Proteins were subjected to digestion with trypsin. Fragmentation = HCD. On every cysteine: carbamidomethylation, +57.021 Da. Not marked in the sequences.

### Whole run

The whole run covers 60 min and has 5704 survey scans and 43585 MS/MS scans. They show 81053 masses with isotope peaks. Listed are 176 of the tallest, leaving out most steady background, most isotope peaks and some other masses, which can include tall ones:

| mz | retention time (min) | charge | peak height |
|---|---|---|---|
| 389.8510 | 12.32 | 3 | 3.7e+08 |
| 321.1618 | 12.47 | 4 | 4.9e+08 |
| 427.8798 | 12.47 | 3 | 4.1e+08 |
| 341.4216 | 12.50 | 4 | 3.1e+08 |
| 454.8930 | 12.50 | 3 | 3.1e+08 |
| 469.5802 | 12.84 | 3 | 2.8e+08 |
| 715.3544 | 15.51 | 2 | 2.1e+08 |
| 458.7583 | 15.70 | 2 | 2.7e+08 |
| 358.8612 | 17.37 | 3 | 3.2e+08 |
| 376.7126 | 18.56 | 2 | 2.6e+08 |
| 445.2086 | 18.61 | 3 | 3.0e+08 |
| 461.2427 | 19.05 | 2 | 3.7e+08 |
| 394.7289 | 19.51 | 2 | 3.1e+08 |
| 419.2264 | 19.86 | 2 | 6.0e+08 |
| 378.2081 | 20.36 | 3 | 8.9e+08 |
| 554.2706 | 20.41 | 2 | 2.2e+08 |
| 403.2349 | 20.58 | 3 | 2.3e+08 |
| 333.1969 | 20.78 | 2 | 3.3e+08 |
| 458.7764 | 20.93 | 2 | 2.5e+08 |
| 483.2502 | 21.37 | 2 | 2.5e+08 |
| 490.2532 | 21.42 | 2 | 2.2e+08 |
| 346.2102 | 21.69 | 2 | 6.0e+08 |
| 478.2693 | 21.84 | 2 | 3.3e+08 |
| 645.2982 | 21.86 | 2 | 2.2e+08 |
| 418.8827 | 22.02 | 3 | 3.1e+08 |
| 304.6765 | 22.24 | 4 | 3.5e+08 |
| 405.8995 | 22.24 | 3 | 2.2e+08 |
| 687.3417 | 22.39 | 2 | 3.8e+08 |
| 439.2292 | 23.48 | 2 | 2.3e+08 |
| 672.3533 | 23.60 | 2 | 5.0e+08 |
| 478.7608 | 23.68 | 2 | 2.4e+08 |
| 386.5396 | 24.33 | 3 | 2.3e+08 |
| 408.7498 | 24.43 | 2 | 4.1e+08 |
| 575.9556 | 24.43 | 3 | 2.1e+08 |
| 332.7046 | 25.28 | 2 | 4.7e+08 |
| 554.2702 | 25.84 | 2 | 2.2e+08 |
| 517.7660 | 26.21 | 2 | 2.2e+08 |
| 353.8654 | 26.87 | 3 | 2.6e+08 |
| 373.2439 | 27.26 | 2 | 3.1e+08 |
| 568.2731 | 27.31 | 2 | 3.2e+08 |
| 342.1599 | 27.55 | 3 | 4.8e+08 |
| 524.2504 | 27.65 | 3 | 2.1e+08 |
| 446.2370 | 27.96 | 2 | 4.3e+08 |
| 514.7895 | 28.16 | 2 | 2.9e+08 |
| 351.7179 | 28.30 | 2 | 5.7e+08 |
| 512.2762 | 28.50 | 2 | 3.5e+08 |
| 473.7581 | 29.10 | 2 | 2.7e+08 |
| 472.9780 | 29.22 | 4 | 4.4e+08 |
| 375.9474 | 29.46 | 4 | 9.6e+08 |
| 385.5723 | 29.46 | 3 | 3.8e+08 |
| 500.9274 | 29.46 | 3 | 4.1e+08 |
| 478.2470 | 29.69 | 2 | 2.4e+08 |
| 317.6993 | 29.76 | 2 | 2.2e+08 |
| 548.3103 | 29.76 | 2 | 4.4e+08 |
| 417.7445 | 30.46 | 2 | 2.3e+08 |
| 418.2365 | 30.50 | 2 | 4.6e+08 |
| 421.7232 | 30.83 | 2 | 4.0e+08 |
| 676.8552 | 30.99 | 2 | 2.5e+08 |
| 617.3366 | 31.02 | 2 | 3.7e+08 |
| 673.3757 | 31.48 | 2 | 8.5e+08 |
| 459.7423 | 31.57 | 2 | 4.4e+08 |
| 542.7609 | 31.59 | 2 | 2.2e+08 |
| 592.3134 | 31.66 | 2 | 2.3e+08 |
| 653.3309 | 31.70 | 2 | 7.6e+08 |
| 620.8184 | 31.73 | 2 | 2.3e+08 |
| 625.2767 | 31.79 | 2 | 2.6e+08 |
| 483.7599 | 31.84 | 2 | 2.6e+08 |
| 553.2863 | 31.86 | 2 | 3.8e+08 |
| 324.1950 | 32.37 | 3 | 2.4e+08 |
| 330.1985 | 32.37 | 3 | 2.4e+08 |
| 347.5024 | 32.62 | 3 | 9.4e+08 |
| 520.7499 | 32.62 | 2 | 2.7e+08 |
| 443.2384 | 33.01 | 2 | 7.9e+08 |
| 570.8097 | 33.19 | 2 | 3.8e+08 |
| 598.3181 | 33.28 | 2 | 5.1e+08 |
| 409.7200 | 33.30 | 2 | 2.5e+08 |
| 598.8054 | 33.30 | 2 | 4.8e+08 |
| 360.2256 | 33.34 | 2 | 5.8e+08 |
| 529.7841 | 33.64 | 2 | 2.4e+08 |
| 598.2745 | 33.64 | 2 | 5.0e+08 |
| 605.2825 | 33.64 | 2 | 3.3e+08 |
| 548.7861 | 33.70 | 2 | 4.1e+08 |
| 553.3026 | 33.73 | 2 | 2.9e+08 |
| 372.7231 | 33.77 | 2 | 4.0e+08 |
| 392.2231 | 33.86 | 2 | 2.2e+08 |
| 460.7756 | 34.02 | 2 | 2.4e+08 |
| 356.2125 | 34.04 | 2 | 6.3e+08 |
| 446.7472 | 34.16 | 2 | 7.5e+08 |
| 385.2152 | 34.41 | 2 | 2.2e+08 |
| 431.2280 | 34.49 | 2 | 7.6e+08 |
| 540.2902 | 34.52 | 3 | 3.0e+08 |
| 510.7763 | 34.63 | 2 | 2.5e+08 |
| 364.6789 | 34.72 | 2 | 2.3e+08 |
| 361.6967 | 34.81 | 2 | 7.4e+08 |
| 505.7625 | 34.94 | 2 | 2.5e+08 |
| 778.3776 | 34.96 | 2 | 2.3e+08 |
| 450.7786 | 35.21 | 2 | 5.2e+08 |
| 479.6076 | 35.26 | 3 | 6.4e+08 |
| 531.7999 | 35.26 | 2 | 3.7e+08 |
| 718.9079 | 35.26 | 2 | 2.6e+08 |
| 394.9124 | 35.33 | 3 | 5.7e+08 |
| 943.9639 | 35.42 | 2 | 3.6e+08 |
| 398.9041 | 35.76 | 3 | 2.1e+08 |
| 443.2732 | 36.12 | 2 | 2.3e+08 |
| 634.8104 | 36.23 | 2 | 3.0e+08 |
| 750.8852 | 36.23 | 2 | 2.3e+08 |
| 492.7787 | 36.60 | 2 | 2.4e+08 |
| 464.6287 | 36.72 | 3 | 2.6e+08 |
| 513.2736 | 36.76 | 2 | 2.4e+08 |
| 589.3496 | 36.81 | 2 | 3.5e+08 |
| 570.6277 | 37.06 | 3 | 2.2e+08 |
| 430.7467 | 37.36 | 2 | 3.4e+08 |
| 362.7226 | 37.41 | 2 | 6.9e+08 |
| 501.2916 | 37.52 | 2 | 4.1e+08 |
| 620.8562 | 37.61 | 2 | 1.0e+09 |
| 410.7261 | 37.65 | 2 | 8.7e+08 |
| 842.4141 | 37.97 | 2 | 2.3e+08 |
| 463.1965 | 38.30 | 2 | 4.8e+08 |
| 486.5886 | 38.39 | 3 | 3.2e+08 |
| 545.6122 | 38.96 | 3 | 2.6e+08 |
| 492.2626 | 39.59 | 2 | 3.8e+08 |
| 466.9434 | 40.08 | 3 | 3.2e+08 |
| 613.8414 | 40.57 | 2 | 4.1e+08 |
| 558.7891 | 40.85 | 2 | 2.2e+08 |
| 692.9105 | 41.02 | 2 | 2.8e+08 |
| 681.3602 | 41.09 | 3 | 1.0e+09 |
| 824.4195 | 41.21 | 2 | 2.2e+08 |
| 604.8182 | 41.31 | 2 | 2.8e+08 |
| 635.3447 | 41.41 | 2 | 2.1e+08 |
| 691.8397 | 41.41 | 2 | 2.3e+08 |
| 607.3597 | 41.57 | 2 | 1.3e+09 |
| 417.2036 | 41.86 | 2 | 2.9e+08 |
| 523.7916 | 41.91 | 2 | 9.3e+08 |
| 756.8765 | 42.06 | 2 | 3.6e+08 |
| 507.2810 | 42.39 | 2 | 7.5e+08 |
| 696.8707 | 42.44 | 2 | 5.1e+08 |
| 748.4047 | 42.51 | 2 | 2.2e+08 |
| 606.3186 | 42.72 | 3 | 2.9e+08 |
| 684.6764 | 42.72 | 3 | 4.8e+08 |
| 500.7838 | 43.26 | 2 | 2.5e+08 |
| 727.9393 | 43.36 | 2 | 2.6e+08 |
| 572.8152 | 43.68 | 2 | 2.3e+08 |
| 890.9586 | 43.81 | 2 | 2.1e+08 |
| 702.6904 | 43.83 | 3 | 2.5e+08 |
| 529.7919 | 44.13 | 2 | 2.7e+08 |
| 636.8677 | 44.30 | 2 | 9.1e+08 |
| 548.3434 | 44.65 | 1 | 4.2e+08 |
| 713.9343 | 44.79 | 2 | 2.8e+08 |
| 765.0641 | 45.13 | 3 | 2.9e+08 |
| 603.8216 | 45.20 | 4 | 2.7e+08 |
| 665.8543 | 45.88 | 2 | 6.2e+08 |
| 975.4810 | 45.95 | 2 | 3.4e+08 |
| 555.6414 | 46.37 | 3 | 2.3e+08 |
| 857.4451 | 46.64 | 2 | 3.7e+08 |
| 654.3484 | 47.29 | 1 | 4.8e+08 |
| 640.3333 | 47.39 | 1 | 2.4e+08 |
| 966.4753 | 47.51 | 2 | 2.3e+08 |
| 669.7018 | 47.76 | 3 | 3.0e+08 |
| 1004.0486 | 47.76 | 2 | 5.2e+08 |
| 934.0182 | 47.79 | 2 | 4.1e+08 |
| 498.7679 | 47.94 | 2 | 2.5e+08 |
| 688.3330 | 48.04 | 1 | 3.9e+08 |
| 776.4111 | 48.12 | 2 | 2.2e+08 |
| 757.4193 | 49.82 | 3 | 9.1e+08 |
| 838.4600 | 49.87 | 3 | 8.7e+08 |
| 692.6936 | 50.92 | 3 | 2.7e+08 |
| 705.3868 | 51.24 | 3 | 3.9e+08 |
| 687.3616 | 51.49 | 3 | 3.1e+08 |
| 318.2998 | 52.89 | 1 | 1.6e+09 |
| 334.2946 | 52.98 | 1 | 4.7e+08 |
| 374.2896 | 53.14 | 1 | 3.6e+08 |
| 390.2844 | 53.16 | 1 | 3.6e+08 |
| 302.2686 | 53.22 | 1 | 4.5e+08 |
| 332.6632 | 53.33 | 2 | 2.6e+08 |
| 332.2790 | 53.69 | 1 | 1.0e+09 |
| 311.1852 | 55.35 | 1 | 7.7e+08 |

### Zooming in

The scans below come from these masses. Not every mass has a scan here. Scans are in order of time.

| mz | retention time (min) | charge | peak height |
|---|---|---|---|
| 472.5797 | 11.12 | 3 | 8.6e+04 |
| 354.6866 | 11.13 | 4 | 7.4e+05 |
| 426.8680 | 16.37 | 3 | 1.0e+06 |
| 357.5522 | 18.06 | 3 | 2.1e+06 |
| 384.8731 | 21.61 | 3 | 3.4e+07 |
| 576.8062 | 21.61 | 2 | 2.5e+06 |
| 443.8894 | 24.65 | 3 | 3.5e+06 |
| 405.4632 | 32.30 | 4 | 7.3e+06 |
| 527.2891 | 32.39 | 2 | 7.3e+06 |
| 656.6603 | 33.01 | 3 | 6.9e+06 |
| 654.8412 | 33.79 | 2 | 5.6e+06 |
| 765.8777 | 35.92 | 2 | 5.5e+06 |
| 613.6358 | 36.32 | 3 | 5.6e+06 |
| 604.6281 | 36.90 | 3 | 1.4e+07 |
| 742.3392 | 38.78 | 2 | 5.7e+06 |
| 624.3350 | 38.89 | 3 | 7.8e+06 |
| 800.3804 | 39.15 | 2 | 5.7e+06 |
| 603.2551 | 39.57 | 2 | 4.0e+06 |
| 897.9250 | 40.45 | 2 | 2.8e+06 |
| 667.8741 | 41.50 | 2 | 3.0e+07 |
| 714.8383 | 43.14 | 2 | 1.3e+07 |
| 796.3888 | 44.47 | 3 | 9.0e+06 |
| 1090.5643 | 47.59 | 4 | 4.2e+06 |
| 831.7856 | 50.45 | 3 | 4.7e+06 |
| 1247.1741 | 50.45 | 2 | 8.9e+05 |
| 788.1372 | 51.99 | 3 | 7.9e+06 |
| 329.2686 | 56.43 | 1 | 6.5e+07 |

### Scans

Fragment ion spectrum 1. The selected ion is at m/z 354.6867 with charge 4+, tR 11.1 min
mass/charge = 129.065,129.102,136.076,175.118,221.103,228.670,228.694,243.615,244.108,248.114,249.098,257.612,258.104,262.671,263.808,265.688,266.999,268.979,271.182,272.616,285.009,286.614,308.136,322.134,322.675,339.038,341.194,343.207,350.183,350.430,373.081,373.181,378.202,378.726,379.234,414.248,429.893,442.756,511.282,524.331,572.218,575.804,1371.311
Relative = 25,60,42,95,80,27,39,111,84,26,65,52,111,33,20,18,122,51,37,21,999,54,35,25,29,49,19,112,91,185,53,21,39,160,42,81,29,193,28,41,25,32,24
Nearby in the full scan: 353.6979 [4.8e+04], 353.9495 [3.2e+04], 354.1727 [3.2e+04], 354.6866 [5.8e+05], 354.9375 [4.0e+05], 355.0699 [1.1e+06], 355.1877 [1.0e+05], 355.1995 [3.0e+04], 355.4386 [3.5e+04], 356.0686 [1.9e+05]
Fragment matches: {"y(1)": 175.118, "y(4)++": 271.182, "y(6)++": 343.207, "y(7)++": 378.726, "y(8)++": 414.248, "y(9)++": 442.756, "y(10)++": 511.282, "y(10)+++": 341.194, "y(11)++": 575.804, "y(12)+++": 429.893, "y(4)-NH3": 524.331, "y(4)-NH3++": 262.671, "b(2)-H2O": 248.114, "b(2)-NH3": 249.098, "b(4)-H2O++": 257.612, "b(4)-NH3++": 258.104, "b(5)-NH3": 572.218, "b(5)-NH3++": 286.614, "b(6)-NH3++": 322.134, "prec-H2O++++": 350.183, "prec-NH3++++": 350.430, "int GA": 129.065}
Proposed peptide: QHEHGAAGSPLRR [very high]

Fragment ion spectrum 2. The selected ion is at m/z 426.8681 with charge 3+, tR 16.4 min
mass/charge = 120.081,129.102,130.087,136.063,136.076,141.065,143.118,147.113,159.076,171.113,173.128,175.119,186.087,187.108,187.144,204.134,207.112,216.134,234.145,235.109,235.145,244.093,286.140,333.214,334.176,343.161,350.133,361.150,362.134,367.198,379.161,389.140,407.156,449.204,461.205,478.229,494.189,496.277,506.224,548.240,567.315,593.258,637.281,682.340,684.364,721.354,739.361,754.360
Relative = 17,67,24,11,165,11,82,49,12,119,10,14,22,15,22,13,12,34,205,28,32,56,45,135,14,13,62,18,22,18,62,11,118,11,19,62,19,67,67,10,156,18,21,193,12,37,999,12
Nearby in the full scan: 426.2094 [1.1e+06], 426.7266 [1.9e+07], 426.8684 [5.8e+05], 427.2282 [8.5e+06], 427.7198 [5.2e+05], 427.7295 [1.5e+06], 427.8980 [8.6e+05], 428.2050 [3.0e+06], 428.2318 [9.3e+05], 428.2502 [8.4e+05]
Fragment matches: none
Proposed peptide: none found

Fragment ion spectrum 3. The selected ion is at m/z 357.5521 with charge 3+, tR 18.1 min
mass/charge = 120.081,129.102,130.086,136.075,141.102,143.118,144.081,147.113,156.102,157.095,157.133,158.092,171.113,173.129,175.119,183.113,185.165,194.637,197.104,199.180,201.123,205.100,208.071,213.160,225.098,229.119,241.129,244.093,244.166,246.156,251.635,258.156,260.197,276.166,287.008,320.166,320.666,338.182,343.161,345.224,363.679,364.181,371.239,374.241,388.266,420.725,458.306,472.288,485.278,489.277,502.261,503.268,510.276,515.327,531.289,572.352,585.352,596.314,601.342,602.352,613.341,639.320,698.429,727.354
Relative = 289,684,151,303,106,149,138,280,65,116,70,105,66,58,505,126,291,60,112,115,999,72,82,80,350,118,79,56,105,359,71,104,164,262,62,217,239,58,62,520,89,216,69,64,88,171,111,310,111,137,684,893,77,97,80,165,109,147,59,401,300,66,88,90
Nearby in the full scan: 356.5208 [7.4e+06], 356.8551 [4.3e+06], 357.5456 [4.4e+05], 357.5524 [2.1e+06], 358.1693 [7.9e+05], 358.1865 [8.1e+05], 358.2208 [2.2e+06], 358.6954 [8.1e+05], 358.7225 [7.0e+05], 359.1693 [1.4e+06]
Fragment matches: {"y(1)": 175.119, "y(2)": 246.156, "y(3)": 345.224, "y(4)": 458.306, "y(5)": 515.327, "y(6)": 572.352, "b(2)": 258.156, "b(3)": 371.239, "b(6)": 613.341, "y(1)-NH3": 158.092, "b(2)-NH3": 241.129, "b(6)-NH3": 596.314}
Proposed peptide: TRLQGGLVAR [very high]

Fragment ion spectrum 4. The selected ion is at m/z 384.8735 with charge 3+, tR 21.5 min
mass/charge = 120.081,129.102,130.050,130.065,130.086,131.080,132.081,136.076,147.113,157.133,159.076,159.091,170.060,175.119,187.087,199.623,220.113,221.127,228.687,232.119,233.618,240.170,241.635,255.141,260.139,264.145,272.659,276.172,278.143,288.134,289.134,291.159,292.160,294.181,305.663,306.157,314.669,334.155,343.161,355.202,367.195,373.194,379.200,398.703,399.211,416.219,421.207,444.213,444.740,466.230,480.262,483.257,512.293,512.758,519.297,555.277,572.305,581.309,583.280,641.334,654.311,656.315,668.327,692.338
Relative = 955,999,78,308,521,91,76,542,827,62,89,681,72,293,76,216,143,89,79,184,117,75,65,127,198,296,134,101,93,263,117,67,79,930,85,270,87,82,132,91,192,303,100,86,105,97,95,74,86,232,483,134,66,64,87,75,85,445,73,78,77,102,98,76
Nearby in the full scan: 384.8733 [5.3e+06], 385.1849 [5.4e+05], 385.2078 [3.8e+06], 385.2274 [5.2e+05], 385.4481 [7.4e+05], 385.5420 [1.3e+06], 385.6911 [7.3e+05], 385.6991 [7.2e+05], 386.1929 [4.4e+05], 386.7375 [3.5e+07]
Fragment matches: {"y(1)": 147.113, "y(2)": 294.181, "y(3)": 480.262, "y(4)": 581.309, "y(4)++": 291.159, "y(8)++": 512.758, "b(2)++": 129.102, "b(5)": 572.305, "y(1)-NH3": 130.086, "y(2)-H2O": 276.172, "y(3)-NH3++": 232.119, "y(5)-H2O": 692.338, "b(2)-NH3": 240.170, "b(3)-NH3": 355.202, "b(5)-NH3": 555.277, "b(5)-NH3++": 278.143, "prec-NH3+++": 379.200, "int TW-CO": 260.139, "int TW": 288.134, "int WF": 334.155, "imm F": 120.081, "imm W": 159.091}
Proposed peptide: KKDAETWFK [very high]

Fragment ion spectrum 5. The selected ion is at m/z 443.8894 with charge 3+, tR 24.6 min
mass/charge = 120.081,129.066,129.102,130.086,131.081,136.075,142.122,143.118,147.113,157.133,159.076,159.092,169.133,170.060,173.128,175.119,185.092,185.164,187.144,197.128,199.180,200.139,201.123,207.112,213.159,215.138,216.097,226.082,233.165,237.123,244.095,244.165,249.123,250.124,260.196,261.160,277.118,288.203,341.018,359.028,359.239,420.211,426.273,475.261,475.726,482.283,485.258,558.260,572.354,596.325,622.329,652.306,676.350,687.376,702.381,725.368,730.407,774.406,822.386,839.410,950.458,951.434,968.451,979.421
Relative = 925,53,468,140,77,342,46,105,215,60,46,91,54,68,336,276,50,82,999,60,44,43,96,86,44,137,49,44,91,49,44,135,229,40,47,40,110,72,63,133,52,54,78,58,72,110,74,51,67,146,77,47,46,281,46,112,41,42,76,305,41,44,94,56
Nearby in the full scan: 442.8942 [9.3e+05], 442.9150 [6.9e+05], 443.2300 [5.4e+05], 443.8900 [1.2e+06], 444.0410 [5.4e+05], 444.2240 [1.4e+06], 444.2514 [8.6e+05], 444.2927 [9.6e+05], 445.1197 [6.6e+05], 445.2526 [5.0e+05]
Fragment matches: {"y(1)": 175.119, "y(2)": 288.203, "y(4)": 482.283, "y(5)": 596.325, "y(6)": 725.368, "y(7)": 839.410, "y(7)++": 420.211, "y(8)": 968.451, "y(9)++": 558.260, "b(2)": 215.138, "y(7)-NH3": 822.386, "y(8)-NH3": 951.434, "y(8)-H2O++": 475.726, "b(2)-H2O": 197.128, "a(2)": 187.144, "int LF-CO": 233.165, "int FE-CO": 249.123, "int LF": 261.160, "int FE": 277.118, "imm F": 120.081}
Proposed peptide: TLFENENGHIR [very high]

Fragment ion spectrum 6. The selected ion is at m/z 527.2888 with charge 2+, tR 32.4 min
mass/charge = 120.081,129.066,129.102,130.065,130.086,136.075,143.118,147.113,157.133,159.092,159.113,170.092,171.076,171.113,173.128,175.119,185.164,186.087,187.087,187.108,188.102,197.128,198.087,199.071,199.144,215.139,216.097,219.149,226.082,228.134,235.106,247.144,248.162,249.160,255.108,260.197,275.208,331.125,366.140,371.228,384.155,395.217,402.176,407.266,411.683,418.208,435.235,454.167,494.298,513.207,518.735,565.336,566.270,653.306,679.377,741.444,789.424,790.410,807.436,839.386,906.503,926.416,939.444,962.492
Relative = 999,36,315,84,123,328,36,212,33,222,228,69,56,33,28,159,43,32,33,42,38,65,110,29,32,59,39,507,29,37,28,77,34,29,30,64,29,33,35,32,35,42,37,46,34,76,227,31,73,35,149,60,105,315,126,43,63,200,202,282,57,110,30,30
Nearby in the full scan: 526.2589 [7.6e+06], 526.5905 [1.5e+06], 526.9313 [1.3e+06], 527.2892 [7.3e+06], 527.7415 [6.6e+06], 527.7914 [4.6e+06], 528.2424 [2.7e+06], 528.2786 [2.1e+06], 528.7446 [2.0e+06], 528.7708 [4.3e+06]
Fragment matches: {"y(1)": 147.113, "y(2)": 260.197, "y(3)": 407.266, "y(4)": 494.298, "y(5)": 565.336, "y(6)": 679.377, "y(7)": 807.436, "y(8)": 906.503, "b(2)": 247.144, "y(1)-H2O": 129.102, "y(1)-NH3": 130.086, "y(7)-H2O": 789.424, "y(7)-NH3": 790.410, "y(7)-H2O++": 395.217, "a(2)": 219.149, "int NA": 186.087, "int VQ": 228.134, "int SF": 235.106, "imm F": 120.081}
Proposed peptide: FVQNASFLK [very high]

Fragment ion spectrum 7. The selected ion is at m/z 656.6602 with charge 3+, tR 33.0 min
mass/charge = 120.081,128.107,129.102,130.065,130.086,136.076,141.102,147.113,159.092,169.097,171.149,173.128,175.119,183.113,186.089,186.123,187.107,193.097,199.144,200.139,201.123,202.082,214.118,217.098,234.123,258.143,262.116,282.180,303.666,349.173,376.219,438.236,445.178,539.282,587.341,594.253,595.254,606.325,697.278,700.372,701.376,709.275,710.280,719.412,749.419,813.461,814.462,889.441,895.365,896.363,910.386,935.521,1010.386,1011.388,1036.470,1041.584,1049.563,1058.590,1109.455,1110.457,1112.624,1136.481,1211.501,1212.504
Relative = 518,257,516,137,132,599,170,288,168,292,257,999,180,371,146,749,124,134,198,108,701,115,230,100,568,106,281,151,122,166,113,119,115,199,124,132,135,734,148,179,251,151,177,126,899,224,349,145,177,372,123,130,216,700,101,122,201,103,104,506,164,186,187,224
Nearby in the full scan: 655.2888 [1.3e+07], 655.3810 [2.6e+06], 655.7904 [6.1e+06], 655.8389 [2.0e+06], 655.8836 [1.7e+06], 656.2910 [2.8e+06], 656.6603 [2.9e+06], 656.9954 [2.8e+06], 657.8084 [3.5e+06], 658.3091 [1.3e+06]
Fragment matches: {"y(1)": 147.113, "y(3)": 438.236, "y(5)": 606.325, "y(5)++": 303.666, "y(6)": 719.412, "y(9)": 1058.590, "b(2)": 214.118, "b(8)": 910.386, "b(10)": 1136.481, "y(1)-H2O": 129.102, "y(1)-NH3": 130.086, "y(2)-NH3": 258.143, "a(2)": 186.123, "int LPA": 282.180, "imm Y": 136.076}
Proposed peptide: NVVTEHDDPELLPAYQK [high]

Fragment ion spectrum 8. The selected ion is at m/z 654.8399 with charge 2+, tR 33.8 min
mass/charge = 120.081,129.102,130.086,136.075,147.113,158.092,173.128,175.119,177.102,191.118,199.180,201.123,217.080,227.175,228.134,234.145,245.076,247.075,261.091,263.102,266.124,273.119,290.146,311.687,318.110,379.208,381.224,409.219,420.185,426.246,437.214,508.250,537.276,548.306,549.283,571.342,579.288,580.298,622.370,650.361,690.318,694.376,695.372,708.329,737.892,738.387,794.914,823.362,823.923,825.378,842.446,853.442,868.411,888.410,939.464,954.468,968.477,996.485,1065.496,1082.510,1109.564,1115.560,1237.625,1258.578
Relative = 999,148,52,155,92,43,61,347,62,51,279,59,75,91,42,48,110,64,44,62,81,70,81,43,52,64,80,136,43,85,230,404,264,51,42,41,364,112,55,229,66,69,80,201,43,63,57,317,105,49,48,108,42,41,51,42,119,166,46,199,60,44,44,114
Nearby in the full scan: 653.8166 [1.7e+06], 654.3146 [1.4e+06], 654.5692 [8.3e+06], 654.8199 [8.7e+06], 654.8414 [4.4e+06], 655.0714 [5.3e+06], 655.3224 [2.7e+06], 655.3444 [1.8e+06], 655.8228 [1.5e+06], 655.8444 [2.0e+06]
Fragment matches: {"y(1)": 147.113, "y(2)": 234.145, "y(5)": 548.306, "y(6)": 695.372, "y(8)": 853.442, "y(9)": 968.477, "y(10)": 1082.510, "b(2)": 227.175, "y(1)-H2O": 129.102, "y(1)-NH3": 130.086, "y(10)-NH3": 1065.496, "a(2)": 199.180, "imm F": 120.081}
Proposed peptide: LLNDGTFSNLSK [very high]

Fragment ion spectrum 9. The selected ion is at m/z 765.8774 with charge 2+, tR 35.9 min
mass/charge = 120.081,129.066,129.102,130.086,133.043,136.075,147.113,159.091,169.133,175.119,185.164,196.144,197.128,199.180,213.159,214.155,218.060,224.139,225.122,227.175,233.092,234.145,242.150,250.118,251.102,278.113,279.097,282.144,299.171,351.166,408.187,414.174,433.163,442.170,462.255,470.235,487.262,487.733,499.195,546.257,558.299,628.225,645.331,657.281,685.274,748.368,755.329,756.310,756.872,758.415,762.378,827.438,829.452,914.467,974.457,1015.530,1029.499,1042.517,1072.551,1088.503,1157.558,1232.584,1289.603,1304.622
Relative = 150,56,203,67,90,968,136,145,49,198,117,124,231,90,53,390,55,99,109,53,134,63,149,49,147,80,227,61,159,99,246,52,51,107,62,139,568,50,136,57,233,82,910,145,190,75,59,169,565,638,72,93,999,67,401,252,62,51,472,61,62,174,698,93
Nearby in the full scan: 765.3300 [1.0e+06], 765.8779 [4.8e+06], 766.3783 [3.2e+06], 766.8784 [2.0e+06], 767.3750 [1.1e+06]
Fragment matches: {"y(1)": 175.119, "y(5)": 487.262, "y(6)": 558.299, "y(7)": 645.331, "y(8)": 758.415, "y(9)": 829.452, "y(10)": 1015.530, "y(11)": 1072.551, "y(12)": 1232.584, "y(13)": 1289.603, "b(2)": 242.150, "b(3)": 299.171, "y(5)-NH3": 470.235, "b(2)-H2O": 224.139, "b(2)-NH3": 225.122, "b(3)-NH3": 282.144, "b(4)-NH3": 442.170, "b(5)-NH3": 499.195, "b(6)-NH3": 685.274, "b(7)-H2O": 755.329, "b(7)-NH3": 756.310, "a(2)": 214.155, "prec-H2O++": 756.872, "int GC": 218.060, "imm C(cam)": 133.043, "imm W": 159.091}
Proposed peptide: QLGCGWAISAPGSAR [very high]

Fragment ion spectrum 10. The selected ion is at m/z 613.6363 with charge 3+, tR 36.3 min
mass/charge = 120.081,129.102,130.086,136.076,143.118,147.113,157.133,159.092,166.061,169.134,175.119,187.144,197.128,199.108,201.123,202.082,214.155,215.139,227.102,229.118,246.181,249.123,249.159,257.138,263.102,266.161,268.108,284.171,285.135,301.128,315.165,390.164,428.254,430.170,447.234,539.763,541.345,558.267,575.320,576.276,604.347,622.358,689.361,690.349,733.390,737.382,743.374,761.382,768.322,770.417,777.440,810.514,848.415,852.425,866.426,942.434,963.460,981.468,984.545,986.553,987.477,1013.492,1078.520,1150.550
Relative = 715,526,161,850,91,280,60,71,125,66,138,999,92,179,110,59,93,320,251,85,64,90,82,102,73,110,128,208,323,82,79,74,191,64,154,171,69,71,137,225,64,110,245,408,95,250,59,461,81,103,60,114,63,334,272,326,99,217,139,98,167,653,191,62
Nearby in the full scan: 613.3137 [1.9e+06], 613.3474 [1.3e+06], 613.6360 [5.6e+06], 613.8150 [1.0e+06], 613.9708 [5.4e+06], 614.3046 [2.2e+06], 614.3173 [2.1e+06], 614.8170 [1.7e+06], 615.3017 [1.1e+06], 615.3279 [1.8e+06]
Fragment matches: {"y(1)": 147.113, "y(2)": 284.171, "y(3)": 447.234, "y(4)": 576.276, "y(5)": 689.361, "y(6)": 852.425, "y(7)": 981.468, "y(8)": 1078.520, "y(8)++": 539.763, "b(3)": 315.165, "b(4)": 428.254, "b(5)": 575.320, "b(6)": 690.349, "b(7)": 761.382, "b(9)": 987.477, "b(10)": 1150.550, "y(1)-H2O": 129.102, "y(1)-NH3": 130.086, "y(2)-H2O": 266.161, "y(4)-H2O": 558.267, "y(7)-H2O": 963.460, "b(7)-H2O": 743.374, "a(7)": 733.390, "int PE-CO": 199.108, "int DI-CO": 201.123, "int PE": 227.102, "int DI": 229.118, "int FD": 263.102, "int YH": 301.128, "int PEY": 390.164, "int EYH": 430.170, "imm F": 120.081, "imm Y": 136.076}
Proposed peptide: KADIFDAPEYIEYHK [very high]

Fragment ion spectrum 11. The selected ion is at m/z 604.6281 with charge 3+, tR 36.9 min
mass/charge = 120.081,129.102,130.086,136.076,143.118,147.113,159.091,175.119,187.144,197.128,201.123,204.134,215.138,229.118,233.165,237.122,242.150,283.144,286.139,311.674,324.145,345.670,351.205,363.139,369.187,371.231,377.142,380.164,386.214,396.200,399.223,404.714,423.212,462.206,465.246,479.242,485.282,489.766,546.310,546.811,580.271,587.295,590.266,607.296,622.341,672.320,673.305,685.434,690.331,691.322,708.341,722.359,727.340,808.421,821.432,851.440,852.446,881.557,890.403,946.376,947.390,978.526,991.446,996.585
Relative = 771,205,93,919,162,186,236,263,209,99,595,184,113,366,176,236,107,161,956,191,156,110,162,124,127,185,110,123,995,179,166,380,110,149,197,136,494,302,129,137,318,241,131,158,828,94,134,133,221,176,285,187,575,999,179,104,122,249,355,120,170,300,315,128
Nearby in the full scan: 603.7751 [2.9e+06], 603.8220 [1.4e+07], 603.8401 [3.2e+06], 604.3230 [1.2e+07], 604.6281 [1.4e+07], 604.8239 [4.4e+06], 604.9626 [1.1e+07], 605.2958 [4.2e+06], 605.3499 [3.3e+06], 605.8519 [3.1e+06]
Fragment matches: {"y(1)": 147.113, "y(2)": 204.134, "y(3)": 351.205, "y(4)": 465.246, "y(5)": 580.271, "y(6)": 727.340, "y(7)": 890.403, "y(8)": 991.446, "b(3)": 380.164, "b(4)": 479.242, "b(5)": 607.296, "b(6)": 708.341, "b(7)": 821.432, "y(1)-H2O": 129.102, "y(1)-NH3": 130.086, "b(3)-NH3": 363.139, "b(4)-NH3": 462.206, "b(5)-NH3": 590.266, "b(6)-H2O": 690.331, "b(6)-NH3": 691.322, "b(6)-H2O++": 345.670, "int FDN": 377.142, "imm F": 120.081, "imm Y": 136.076}
Proposed peptide: QNHVQTLTYFDNFGK [very high]

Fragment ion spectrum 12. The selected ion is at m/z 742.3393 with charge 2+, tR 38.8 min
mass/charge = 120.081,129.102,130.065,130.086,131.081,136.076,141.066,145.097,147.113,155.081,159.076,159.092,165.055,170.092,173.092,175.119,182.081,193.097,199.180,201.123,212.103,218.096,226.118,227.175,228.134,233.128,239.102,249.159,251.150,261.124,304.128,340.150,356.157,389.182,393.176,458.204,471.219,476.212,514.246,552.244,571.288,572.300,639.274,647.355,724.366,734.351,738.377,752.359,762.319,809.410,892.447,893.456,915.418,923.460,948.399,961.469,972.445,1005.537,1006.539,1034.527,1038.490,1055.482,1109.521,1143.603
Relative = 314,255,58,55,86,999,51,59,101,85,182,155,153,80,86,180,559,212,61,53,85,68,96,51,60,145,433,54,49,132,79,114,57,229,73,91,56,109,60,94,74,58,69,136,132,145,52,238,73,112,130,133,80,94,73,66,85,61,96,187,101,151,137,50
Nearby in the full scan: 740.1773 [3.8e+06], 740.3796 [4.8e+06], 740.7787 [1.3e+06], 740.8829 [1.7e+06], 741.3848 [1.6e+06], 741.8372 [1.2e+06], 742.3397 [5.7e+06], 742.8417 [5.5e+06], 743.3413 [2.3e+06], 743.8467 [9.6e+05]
Fragment matches: {"y(1)": 182.081, "y(2)": 239.102, "y(3)": 340.150, "b(2)": 261.124, "b(4)": 552.244, "b(5)": 639.274, "b(6)": 752.359, "b(7)": 915.418, "b(8)": 972.445, "y(4)-H2O": 393.176, "b(6)-H2O": 734.351, "b(9)-H2O": 1055.482, "a(2)": 233.128, "a(6)": 724.366, "int PYQ": 389.182, "int PYQS": 476.212, "imm Y": 136.076}
Proposed peptide: YPYQSIYGTATGY [very high]

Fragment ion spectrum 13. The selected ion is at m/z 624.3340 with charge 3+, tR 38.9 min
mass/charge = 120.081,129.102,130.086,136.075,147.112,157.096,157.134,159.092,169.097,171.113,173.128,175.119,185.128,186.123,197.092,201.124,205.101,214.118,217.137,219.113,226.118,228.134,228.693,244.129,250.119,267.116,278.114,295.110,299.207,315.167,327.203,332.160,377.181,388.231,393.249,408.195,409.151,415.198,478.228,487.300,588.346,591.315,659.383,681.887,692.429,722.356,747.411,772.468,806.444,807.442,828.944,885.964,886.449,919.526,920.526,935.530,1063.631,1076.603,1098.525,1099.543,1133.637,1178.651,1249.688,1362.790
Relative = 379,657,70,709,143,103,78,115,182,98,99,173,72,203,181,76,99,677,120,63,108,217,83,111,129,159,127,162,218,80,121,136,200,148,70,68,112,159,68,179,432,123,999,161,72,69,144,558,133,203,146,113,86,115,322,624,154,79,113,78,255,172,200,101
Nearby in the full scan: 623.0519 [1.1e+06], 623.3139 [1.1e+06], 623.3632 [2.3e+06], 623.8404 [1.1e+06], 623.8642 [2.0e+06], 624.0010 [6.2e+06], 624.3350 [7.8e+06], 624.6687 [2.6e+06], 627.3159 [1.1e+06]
Fragment matches: {"y(1)": 175.119, "y(3)": 388.231, "y(4)": 487.300, "y(5)": 588.346, "y(6)": 659.383, "y(7)": 772.468, "y(8)": 935.530, "y(9)": 1063.631, "y(10)": 1178.651, "y(11)": 1249.688, "y(12)++": 681.887, "y(13)++": 747.411, "y(14)++": 828.944, "y(15)++": 885.964, "b(2)": 214.118, "b(3)": 377.181, "b(9)": 1098.525, "b(2)-NH3": 197.092, "a(2)": 186.123, "int LA-CO": 157.134, "int TV-CO": 173.128, "int LA": 185.128, "int TV": 201.124, "int DK": 244.129, "int NY-CO": 250.119, "int YM-CO": 267.116, "int NY": 278.114, "int YM": 295.110, "int ADK": 315.167, "int YML": 408.195, "int NYM": 409.151, "int ADKY": 478.228, "imm Y": 136.075}
Proposed peptide: VNYMLADKYIATVNVR as its M+1 isotope [very high]

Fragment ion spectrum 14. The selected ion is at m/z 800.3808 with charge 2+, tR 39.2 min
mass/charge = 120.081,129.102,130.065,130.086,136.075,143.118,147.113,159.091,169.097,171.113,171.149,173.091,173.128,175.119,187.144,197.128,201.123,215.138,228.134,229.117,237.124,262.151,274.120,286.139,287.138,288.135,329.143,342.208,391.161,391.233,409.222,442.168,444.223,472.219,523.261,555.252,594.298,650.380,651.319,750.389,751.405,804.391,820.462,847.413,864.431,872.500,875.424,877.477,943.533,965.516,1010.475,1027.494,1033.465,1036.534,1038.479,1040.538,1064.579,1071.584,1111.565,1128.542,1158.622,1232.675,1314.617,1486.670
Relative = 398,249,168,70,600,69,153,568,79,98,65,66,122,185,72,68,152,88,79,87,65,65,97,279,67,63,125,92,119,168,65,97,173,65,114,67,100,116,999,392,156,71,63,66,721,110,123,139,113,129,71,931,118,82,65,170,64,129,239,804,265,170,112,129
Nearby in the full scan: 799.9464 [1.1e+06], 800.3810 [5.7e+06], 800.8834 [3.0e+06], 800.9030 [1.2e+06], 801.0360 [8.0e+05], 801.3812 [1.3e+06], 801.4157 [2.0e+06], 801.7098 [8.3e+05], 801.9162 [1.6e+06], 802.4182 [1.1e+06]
Fragment matches: {"y(1)": 175.119, "y(2)": 262.151, "y(3)": 409.222, "y(4)": 523.261, "y(5)": 594.298, "y(6)": 651.319, "y(7)": 750.389, "y(8)": 864.431, "y(9)": 1027.494, "y(10)": 1128.542, "y(11)": 1314.617, "y(13)": 1486.670, "b(2)": 171.113, "b(3)": 286.139, "b(4)": 472.219, "y(9)-NH3": 1010.475, "b(5)-H2O": 555.252, "a(2)": 143.118, "a(4)": 444.223, "int VGA": 228.134, "int WT": 288.135, "imm F": 120.081, "imm Y": 136.075, "imm W": 159.091}
Proposed peptide: IGDWTYNVGANFSR [very high]

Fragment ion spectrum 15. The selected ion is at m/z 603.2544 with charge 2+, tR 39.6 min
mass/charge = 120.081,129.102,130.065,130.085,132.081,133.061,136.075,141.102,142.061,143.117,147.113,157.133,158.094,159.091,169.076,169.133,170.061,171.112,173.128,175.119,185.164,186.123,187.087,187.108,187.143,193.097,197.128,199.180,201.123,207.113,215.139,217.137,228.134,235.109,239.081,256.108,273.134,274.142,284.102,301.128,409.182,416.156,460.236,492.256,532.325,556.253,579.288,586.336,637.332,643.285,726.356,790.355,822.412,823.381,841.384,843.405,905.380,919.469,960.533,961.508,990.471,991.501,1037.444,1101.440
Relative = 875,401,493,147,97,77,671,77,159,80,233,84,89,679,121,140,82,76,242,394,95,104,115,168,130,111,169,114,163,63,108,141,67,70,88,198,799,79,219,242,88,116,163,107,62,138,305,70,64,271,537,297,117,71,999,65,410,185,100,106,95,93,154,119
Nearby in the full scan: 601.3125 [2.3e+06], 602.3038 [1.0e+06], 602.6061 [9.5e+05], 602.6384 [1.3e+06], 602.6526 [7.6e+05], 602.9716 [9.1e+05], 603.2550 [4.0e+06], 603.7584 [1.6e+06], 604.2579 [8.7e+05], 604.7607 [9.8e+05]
Fragment matches: {"y(1)": 175.119, "y(3)": 409.182, "y(4)": 556.253, "y(5)": 643.285, "y(6)": 790.355, "y(7)": 905.380, "b(2)": 301.128, "b(3)": 416.156, "y(1)-NH3": 158.094, "y(4)-CH4SO": 492.256, "y(5)-CH4SO": 579.288, "y(6)-CH4SO": 726.356, "y(7)-CH4SO": 841.384, "b(2)-NH3": 284.102, "a(2)": 273.134, "imm F": 120.081, "imm W": 159.091}
Proposed peptide: NWDFSFSM(+15.99)R [very high]

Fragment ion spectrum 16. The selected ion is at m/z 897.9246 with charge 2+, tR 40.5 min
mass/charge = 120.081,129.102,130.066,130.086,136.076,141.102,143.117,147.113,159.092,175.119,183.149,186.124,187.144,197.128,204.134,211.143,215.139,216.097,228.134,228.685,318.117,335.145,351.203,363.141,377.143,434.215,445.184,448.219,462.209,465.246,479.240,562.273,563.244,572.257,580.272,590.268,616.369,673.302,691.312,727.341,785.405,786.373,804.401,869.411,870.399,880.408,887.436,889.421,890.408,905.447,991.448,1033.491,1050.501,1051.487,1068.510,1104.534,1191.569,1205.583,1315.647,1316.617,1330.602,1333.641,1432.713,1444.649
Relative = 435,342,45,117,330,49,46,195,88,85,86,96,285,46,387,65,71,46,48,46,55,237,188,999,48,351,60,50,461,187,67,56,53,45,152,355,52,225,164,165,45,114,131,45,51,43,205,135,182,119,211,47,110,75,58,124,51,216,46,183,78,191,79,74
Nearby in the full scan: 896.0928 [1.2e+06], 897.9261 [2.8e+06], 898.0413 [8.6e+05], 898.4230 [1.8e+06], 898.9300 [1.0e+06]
Compared with scan 11, this peptide measures about 17.03 Da lighter. The peaks in common include that scan's y(1), y(2), y(3), y(4), y(5), y(6), y(7) and y(8). Moved by the same mass: scan 11's b(3) to 363.141, b(4) to 462.209, b(5) to 590.268, b(6) to 691.312, b(7) to 804.401.
Fragment matches: {"y(1)": 147.113, "y(2)": 204.134, "y(3)": 351.203, "y(4)": 465.246, "y(5)": 580.272, "y(6)": 727.341, "y(7)": 890.408, "y(8)": 991.448, "y(9)": 1104.534, "y(10)": 1205.583, "y(11)": 1333.641, "y(12)": 1432.713, "b(3)": 363.141, "b(4)": 462.209, "b(5)": 590.268, "b(6)": 691.312, "b(7)": 804.401, "b(8)": 905.447, "b(9)": 1068.510, "b(11)": 1330.602, "b(12)": 1444.649, "y(1)-H2O": 129.102, "y(1)-NH3": 130.086, "y(2)-H2O": 186.124, "y(4)-NH3": 448.219, "y(5)-NH3": 563.244, "y(11)-NH3": 1316.617, "b(4)-NH3": 445.184, "b(5)-H2O": 572.257, "b(6)-H2O": 673.302, "b(8)-H2O": 887.436, "b(9)-H2O": 1050.501, "b(9)-NH3": 1051.487, "a(3)": 335.145, "a(4)": 434.215, "a(5)": 562.273, "int TL-CO": 187.144, "int TL-H2O": 197.128, "int TL": 215.139, "int VQ": 228.134, "int FDN": 377.143, "imm F": 120.081, "imm Y": 136.076}
Proposed peptide: (-17.03)-QNHVQTLTYFDNFGK [very high]

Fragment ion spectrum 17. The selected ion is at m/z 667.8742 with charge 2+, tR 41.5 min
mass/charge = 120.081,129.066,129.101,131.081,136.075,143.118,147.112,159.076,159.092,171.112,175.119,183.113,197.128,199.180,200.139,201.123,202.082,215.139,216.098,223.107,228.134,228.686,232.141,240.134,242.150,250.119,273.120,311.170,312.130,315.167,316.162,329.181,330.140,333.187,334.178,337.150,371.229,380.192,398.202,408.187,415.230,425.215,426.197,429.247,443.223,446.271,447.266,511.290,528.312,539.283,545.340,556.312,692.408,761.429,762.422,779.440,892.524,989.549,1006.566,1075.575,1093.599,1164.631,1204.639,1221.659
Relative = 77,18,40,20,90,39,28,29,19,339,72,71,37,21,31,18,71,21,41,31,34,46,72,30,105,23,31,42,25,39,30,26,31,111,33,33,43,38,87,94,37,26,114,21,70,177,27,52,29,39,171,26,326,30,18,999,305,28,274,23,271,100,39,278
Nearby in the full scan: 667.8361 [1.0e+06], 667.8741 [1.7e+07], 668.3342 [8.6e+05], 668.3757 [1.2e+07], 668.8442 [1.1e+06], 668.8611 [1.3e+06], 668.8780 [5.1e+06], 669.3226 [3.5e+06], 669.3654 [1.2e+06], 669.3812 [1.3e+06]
Fragment matches: {"y(1)": 175.119, "y(2)": 232.141, "y(3)": 333.187, "y(4)": 446.271, "y(5)": 545.340, "y(6)": 692.408, "y(7)": 779.440, "y(8)": 892.524, "y(9)": 1006.566, "y(10)": 1093.599, "y(11)": 1164.631, "y(12)": 1221.659, "b(2)": 171.112, "b(3)": 242.150, "b(4)": 329.181, "b(5)": 443.223, "b(6)": 556.312, "y(3)-NH3": 316.162, "y(4)-NH3": 429.247, "y(5)-NH3": 528.312, "y(7)-H2O": 761.429, "y(9)-NH3": 989.549, "y(12)-NH3": 1204.639, "b(4)-H2O": 311.170, "b(5)-H2O": 425.215, "b(5)-NH3": 426.197, "b(6)-NH3": 539.283, "a(2)": 143.118, "a(5)": 415.230, "int GA": 129.066, "int AS-CO": 131.081, "int AS": 159.076, "int LS-H2O": 183.113, "int LT-H2O": 197.128, "int NL-CO": 200.139, "int LS": 201.123, "int SN": 202.082, "int LT": 215.139, "int GAS": 216.098, "int NL": 228.134, "int ASN": 273.120, "int SNL": 315.167, "int GASN": 330.140, "int SFV": 334.178, "int VLTG": 371.229, "imm F": 120.081}
Proposed peptide: IGASNLSFVLTGR [very high]

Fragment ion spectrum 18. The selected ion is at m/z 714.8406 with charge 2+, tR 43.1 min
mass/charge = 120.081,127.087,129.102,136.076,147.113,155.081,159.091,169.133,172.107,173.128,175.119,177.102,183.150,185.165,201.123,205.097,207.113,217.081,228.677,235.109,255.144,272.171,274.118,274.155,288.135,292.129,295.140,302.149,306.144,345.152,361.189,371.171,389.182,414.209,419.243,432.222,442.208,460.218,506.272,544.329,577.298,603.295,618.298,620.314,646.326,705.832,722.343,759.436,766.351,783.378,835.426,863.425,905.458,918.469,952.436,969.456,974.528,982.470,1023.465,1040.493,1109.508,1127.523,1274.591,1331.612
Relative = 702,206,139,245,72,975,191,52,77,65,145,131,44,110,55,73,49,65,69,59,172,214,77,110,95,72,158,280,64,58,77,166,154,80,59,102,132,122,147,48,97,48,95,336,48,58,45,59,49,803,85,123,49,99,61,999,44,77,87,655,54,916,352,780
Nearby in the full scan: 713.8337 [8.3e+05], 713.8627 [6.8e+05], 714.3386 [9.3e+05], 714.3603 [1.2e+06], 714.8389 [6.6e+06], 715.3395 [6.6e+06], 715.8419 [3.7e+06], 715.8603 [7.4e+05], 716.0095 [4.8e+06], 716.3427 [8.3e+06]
Fragment matches: {"y(1)": 175.119, "y(2)": 272.171, "y(3)": 419.243, "y(4)": 506.272, "y(5)": 620.314, "y(6)": 783.378, "y(7)": 969.456, "y(8)": 1040.493, "y(9)": 1127.523, "y(10)": 1274.591, "y(11)": 1331.612, "b(2)": 155.081, "b(3)": 302.149, "b(4)": 389.182, "b(5)": 460.218, "y(2)-NH3": 255.144, "y(6)-NH3": 766.351, "y(7)-NH3": 952.436, "y(8)-NH3": 1023.465, "y(9)-H2O": 1109.508, "b(4)-H2O": 371.171, "b(5)-H2O": 442.208, "a(2)": 127.087, "a(3)": 274.155, "a(4)": 361.189, "a(5)": 432.222, "prec-H2O++": 705.832, "int GF-CO": 177.102, "int GF": 205.097, "int FS-CO": 207.113, "int FS": 235.109, "int GFS-H2O": 274.118, "int FSA-H2O": 288.135, "int GFS": 292.129, "int FSA": 306.144, "int SAW": 345.152, "imm F": 120.081, "imm Y": 136.076, "imm W": 159.091}
Proposed peptide: PGFSAWYNSFPR [very high]

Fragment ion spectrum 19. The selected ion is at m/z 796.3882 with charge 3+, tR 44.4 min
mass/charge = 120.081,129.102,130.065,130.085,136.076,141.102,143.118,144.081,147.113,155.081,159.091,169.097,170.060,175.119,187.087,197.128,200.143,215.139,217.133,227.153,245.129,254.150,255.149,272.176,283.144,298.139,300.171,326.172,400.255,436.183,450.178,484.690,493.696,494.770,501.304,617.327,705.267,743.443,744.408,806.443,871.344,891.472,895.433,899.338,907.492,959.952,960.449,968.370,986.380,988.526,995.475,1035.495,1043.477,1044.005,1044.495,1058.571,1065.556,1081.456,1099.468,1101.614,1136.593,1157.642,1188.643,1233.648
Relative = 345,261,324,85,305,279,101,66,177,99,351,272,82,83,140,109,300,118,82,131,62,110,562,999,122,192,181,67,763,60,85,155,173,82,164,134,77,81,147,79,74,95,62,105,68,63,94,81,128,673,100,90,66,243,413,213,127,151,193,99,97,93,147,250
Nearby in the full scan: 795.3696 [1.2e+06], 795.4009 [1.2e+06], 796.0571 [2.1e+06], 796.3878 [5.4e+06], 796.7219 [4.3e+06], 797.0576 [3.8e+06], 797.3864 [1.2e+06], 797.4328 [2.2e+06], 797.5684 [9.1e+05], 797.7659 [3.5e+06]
Fragment matches: {"y(1)": 147.113, "y(4)": 400.255, "y(5)": 501.304, "y(7)": 744.408, "y(8)": 891.472, "y(9)": 988.526, "y(9)++": 494.770, "y(10)": 1101.614, "y(11)": 1188.643, "y(16)++": 895.433, "y(17)++": 959.952, "y(18)++": 995.475, "y(19)++": 1044.005, "b(2)": 300.171, "y(1)-H2O": 129.102, "y(1)-NH3": 130.085, "y(19)-NH3++": 1035.495, "a(2)": 272.176, "int PA-CO": 141.102, "int PG": 155.081, "int PA": 169.097, "int PF-CO": 217.133, "int PF": 245.129, "int PGV": 254.150, "int PAE": 298.139, "imm F": 120.081, "imm Y": 136.076, "imm W": 159.091, "y(17)++ isotope": 960.449}
Proposed peptide: WLPAEYEDGHSLPFGWTPGVK as its M+1 isotope [very high]

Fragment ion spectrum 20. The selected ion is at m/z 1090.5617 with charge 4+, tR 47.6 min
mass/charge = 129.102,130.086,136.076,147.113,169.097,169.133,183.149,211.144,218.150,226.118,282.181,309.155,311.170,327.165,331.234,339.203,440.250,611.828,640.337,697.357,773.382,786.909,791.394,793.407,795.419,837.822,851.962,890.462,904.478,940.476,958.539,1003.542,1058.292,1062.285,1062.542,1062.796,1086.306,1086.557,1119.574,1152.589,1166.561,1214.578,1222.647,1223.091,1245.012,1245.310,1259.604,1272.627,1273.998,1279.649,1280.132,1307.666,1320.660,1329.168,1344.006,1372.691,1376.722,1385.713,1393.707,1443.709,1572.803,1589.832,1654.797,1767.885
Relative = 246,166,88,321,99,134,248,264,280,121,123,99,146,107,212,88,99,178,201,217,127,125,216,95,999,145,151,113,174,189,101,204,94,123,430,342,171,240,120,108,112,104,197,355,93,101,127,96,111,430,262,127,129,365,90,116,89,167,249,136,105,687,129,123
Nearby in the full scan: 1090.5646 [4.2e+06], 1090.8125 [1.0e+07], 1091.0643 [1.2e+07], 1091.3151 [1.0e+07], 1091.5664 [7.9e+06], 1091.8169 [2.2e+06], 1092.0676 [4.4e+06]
Fragment matches: {"y(1)": 147.113, "y(2)": 218.150, "y(3)": 331.234, "y(7)": 793.407, "y(8)": 940.476, "y(11)": 1222.647, "y(11)++": 611.828, "y(12)++": 640.337, "y(13)": 1393.707, "y(13)++": 697.357, "y(15)": 1589.832, "y(15)++": 795.419, "y(16)++": 851.962, "y(23)+++": 837.822, "y(30)+++": 1119.574, "y(31)+++": 1152.589, "b(2)": 211.144, "b(3)": 282.181, "b(4)": 339.203, "b(5)": 440.250, "b(8)": 791.394, "b(9)": 904.478, "b(10)": 1003.542, "b(22)++": 1223.091, "b(24)++": 1329.168, "b(25)++": 1385.713, "y(1)-H2O": 129.102, "y(1)-NH3": 130.086, "y(15)-NH3": 1572.803, "y(15)-NH3++": 786.909, "b(8)-H2O": 773.382, "b(22)-NH3++": 1214.578, "b(24)-NH3++": 1320.660, "a(2)": 183.149, "prec-NH3++++": 1086.306, "int PA": 169.097, "int PAG": 226.118, "int PVN": 311.170, "int PAGT": 327.165, "imm Y": 136.076, "prec-NH3++++ isotope": 1086.557}
Proposed peptide: LPAGTTSYLVNQDDEEDLRLVDLVIPVNGPGKFEAFDLAK [high]

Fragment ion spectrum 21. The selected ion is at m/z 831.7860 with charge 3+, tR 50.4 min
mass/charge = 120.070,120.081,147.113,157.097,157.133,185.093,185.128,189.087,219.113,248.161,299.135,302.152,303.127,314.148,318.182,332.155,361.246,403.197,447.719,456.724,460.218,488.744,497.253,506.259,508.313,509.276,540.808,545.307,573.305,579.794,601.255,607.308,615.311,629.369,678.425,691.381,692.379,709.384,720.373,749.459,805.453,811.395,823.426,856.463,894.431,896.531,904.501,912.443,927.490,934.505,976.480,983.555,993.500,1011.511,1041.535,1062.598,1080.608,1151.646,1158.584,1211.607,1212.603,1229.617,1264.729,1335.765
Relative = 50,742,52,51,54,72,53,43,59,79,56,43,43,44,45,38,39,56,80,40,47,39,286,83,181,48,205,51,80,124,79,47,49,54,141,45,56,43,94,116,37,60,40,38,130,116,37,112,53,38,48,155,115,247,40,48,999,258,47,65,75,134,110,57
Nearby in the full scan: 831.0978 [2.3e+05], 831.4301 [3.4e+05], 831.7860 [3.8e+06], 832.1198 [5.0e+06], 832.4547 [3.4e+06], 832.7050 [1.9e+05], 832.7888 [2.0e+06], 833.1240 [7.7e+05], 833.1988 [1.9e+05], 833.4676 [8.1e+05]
Fragment matches: {"y(1)": 147.113, "y(2)": 248.161, "y(3)": 361.246, "y(4)": 508.313, "y(6)": 678.425, "y(7)": 749.459, "y(8)": 896.531, "y(9)": 983.555, "y(10)": 1080.608, "y(10)++": 540.808, "y(11)": 1151.646, "y(12)": 1264.729, "y(13)": 1335.765, "b(2)": 189.087, "b(3)": 303.127, "b(6)": 601.255, "b(8)": 811.395, "b(9)": 912.443, "b(10)": 1011.511, "b(11)": 1158.584, "b(12)": 1229.617, "y(10)-H2O": 1062.598, "b(9)-H2O": 894.431, "b(10)-H2O": 993.500, "b(12)-H2O": 1211.607, "b(12)-NH3": 1212.603, "int SP-CO": 157.097, "int AI-CO": 157.133, "int SP": 185.093, "int AI": 185.128, "int FA": 219.113, "int SNP": 299.135, "int VFA": 318.182, "int APSF": 403.197, "int PSFAG": 460.218, "int PSFAGI": 573.305, "int PITVFA": 629.369, "imm F": 120.081}
Proposed peptide: TSNPNSPITVFAIAPSFAGIFLTK [very high]

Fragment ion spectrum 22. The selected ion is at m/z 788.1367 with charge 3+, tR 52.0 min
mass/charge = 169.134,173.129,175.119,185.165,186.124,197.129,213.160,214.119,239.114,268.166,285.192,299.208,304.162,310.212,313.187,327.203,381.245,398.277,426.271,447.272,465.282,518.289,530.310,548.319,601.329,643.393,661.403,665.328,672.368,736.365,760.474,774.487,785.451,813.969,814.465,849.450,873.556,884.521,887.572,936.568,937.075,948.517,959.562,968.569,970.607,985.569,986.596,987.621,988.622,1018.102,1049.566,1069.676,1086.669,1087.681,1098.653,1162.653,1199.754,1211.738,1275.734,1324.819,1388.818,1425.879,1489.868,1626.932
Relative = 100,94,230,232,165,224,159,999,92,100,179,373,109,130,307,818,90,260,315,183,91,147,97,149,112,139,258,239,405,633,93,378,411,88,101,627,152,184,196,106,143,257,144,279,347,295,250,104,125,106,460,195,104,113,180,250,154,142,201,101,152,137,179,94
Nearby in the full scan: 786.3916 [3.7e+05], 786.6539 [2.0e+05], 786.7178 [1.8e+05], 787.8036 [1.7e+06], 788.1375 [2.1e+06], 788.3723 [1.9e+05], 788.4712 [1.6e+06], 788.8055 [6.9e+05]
Fragment matches: {"y(1)": 175.119, "y(2)": 304.162, "y(4)": 518.289, "y(5)": 665.328, "y(6)": 736.365, "y(7)": 849.450, "y(8)": 948.517, "y(9)": 1049.566, "y(10)": 1162.653, "y(11)": 1275.734, "y(12)": 1388.818, "y(13)": 1489.868, "y(14)": 1626.932, "y(14)++": 813.969, "y(17)++": 968.569, "y(18)++": 1018.102, "b(3)": 214.119, "b(4)": 327.203, "b(5)": 426.271, "b(11)": 1086.669, "b(12)": 1199.754, "y(5)-CH4SO": 601.329, "y(6)-CH4SO": 672.368, "y(7)-CH4SO": 785.451, "y(8)-CH4SO": 884.521, "y(9)-CH4SO": 985.569, "y(10)-CH4SO": 1098.653, "y(11)-CH4SO": 1211.738, "y(12)-CH4SO": 1324.819, "y(17)-CH4SO++": 936.568, "y(17)-H2O++": 959.562, "a(3)": 186.124, "a(4)": 299.208, "a(5)": 398.277, "int VP-CO": 169.134, "int VI-CO": 185.165, "int VP": 197.129, "int VI": 213.160, "int HT": 239.114, "int IVP": 310.212, "int PVIH": 447.272, "int IHTL": 465.282, "int PVIHT": 548.319, "int PVIHTL": 661.403, "y(14)++ isotope": 814.465, "y(17)-CH4SO++ isotope": 937.075, "b(11) isotope": 1087.681}
Proposed peptide: GGVIVPVIHTLLLTVLAM(+15.99)TIER as its M+1 isotope [very high]

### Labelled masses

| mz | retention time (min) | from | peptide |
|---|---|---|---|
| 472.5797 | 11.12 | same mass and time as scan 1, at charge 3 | QHEHGAAGSPLRR |
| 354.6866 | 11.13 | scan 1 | QHEHGAAGSPLRR |
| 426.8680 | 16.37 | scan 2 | unassigned |
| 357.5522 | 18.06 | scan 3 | TRLQGGLVAR |
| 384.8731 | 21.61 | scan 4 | KKDAETWFK |
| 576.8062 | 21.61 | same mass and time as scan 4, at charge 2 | KKDAETWFK |
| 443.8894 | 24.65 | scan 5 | TLFENENGHIR |
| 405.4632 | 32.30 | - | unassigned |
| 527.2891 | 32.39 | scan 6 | FVQNASFLK |
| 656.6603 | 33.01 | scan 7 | NVVTEHDDPELLPAYQK |
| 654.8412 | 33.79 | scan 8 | LLNDGTFSNLSK |
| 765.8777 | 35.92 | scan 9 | QLGCGWAISAPGSAR |
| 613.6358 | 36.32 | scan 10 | KADIFDAPEYIEYHK |
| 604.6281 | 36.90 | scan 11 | QNHVQTLTYFDNFGK |
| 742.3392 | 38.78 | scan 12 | YPYQSIYGTATGY |
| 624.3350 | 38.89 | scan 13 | VNYMLADKYIATVNVR as its M+1 isotope |
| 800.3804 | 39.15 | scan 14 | IGDWTYNVGANFSR |
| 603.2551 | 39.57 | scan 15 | NWDFSFSM(+15.99)R |
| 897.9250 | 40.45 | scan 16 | (-17.03)-QNHVQTLTYFDNFGK |
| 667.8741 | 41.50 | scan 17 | IGASNLSFVLTGR |
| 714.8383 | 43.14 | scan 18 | PGFSAWYNSFPR |
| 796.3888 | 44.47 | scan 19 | WLPAEYEDGHSLPFGWTPGVK as its M+1 isotope |
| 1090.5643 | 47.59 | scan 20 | LPAGTTSYLVNQDDEEDLRLVDLVIPVNGPGKFEAFDLAK |
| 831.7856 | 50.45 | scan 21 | TSNPNSPITVFAIAPSFAGIFLTK |
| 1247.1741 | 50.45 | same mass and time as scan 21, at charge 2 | TSNPNSPITVFAIAPSFAGIFLTK |
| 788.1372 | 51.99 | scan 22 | GGVIVPVIHTLLLTVLAM(+15.99)TIER as its M+1 isotope |
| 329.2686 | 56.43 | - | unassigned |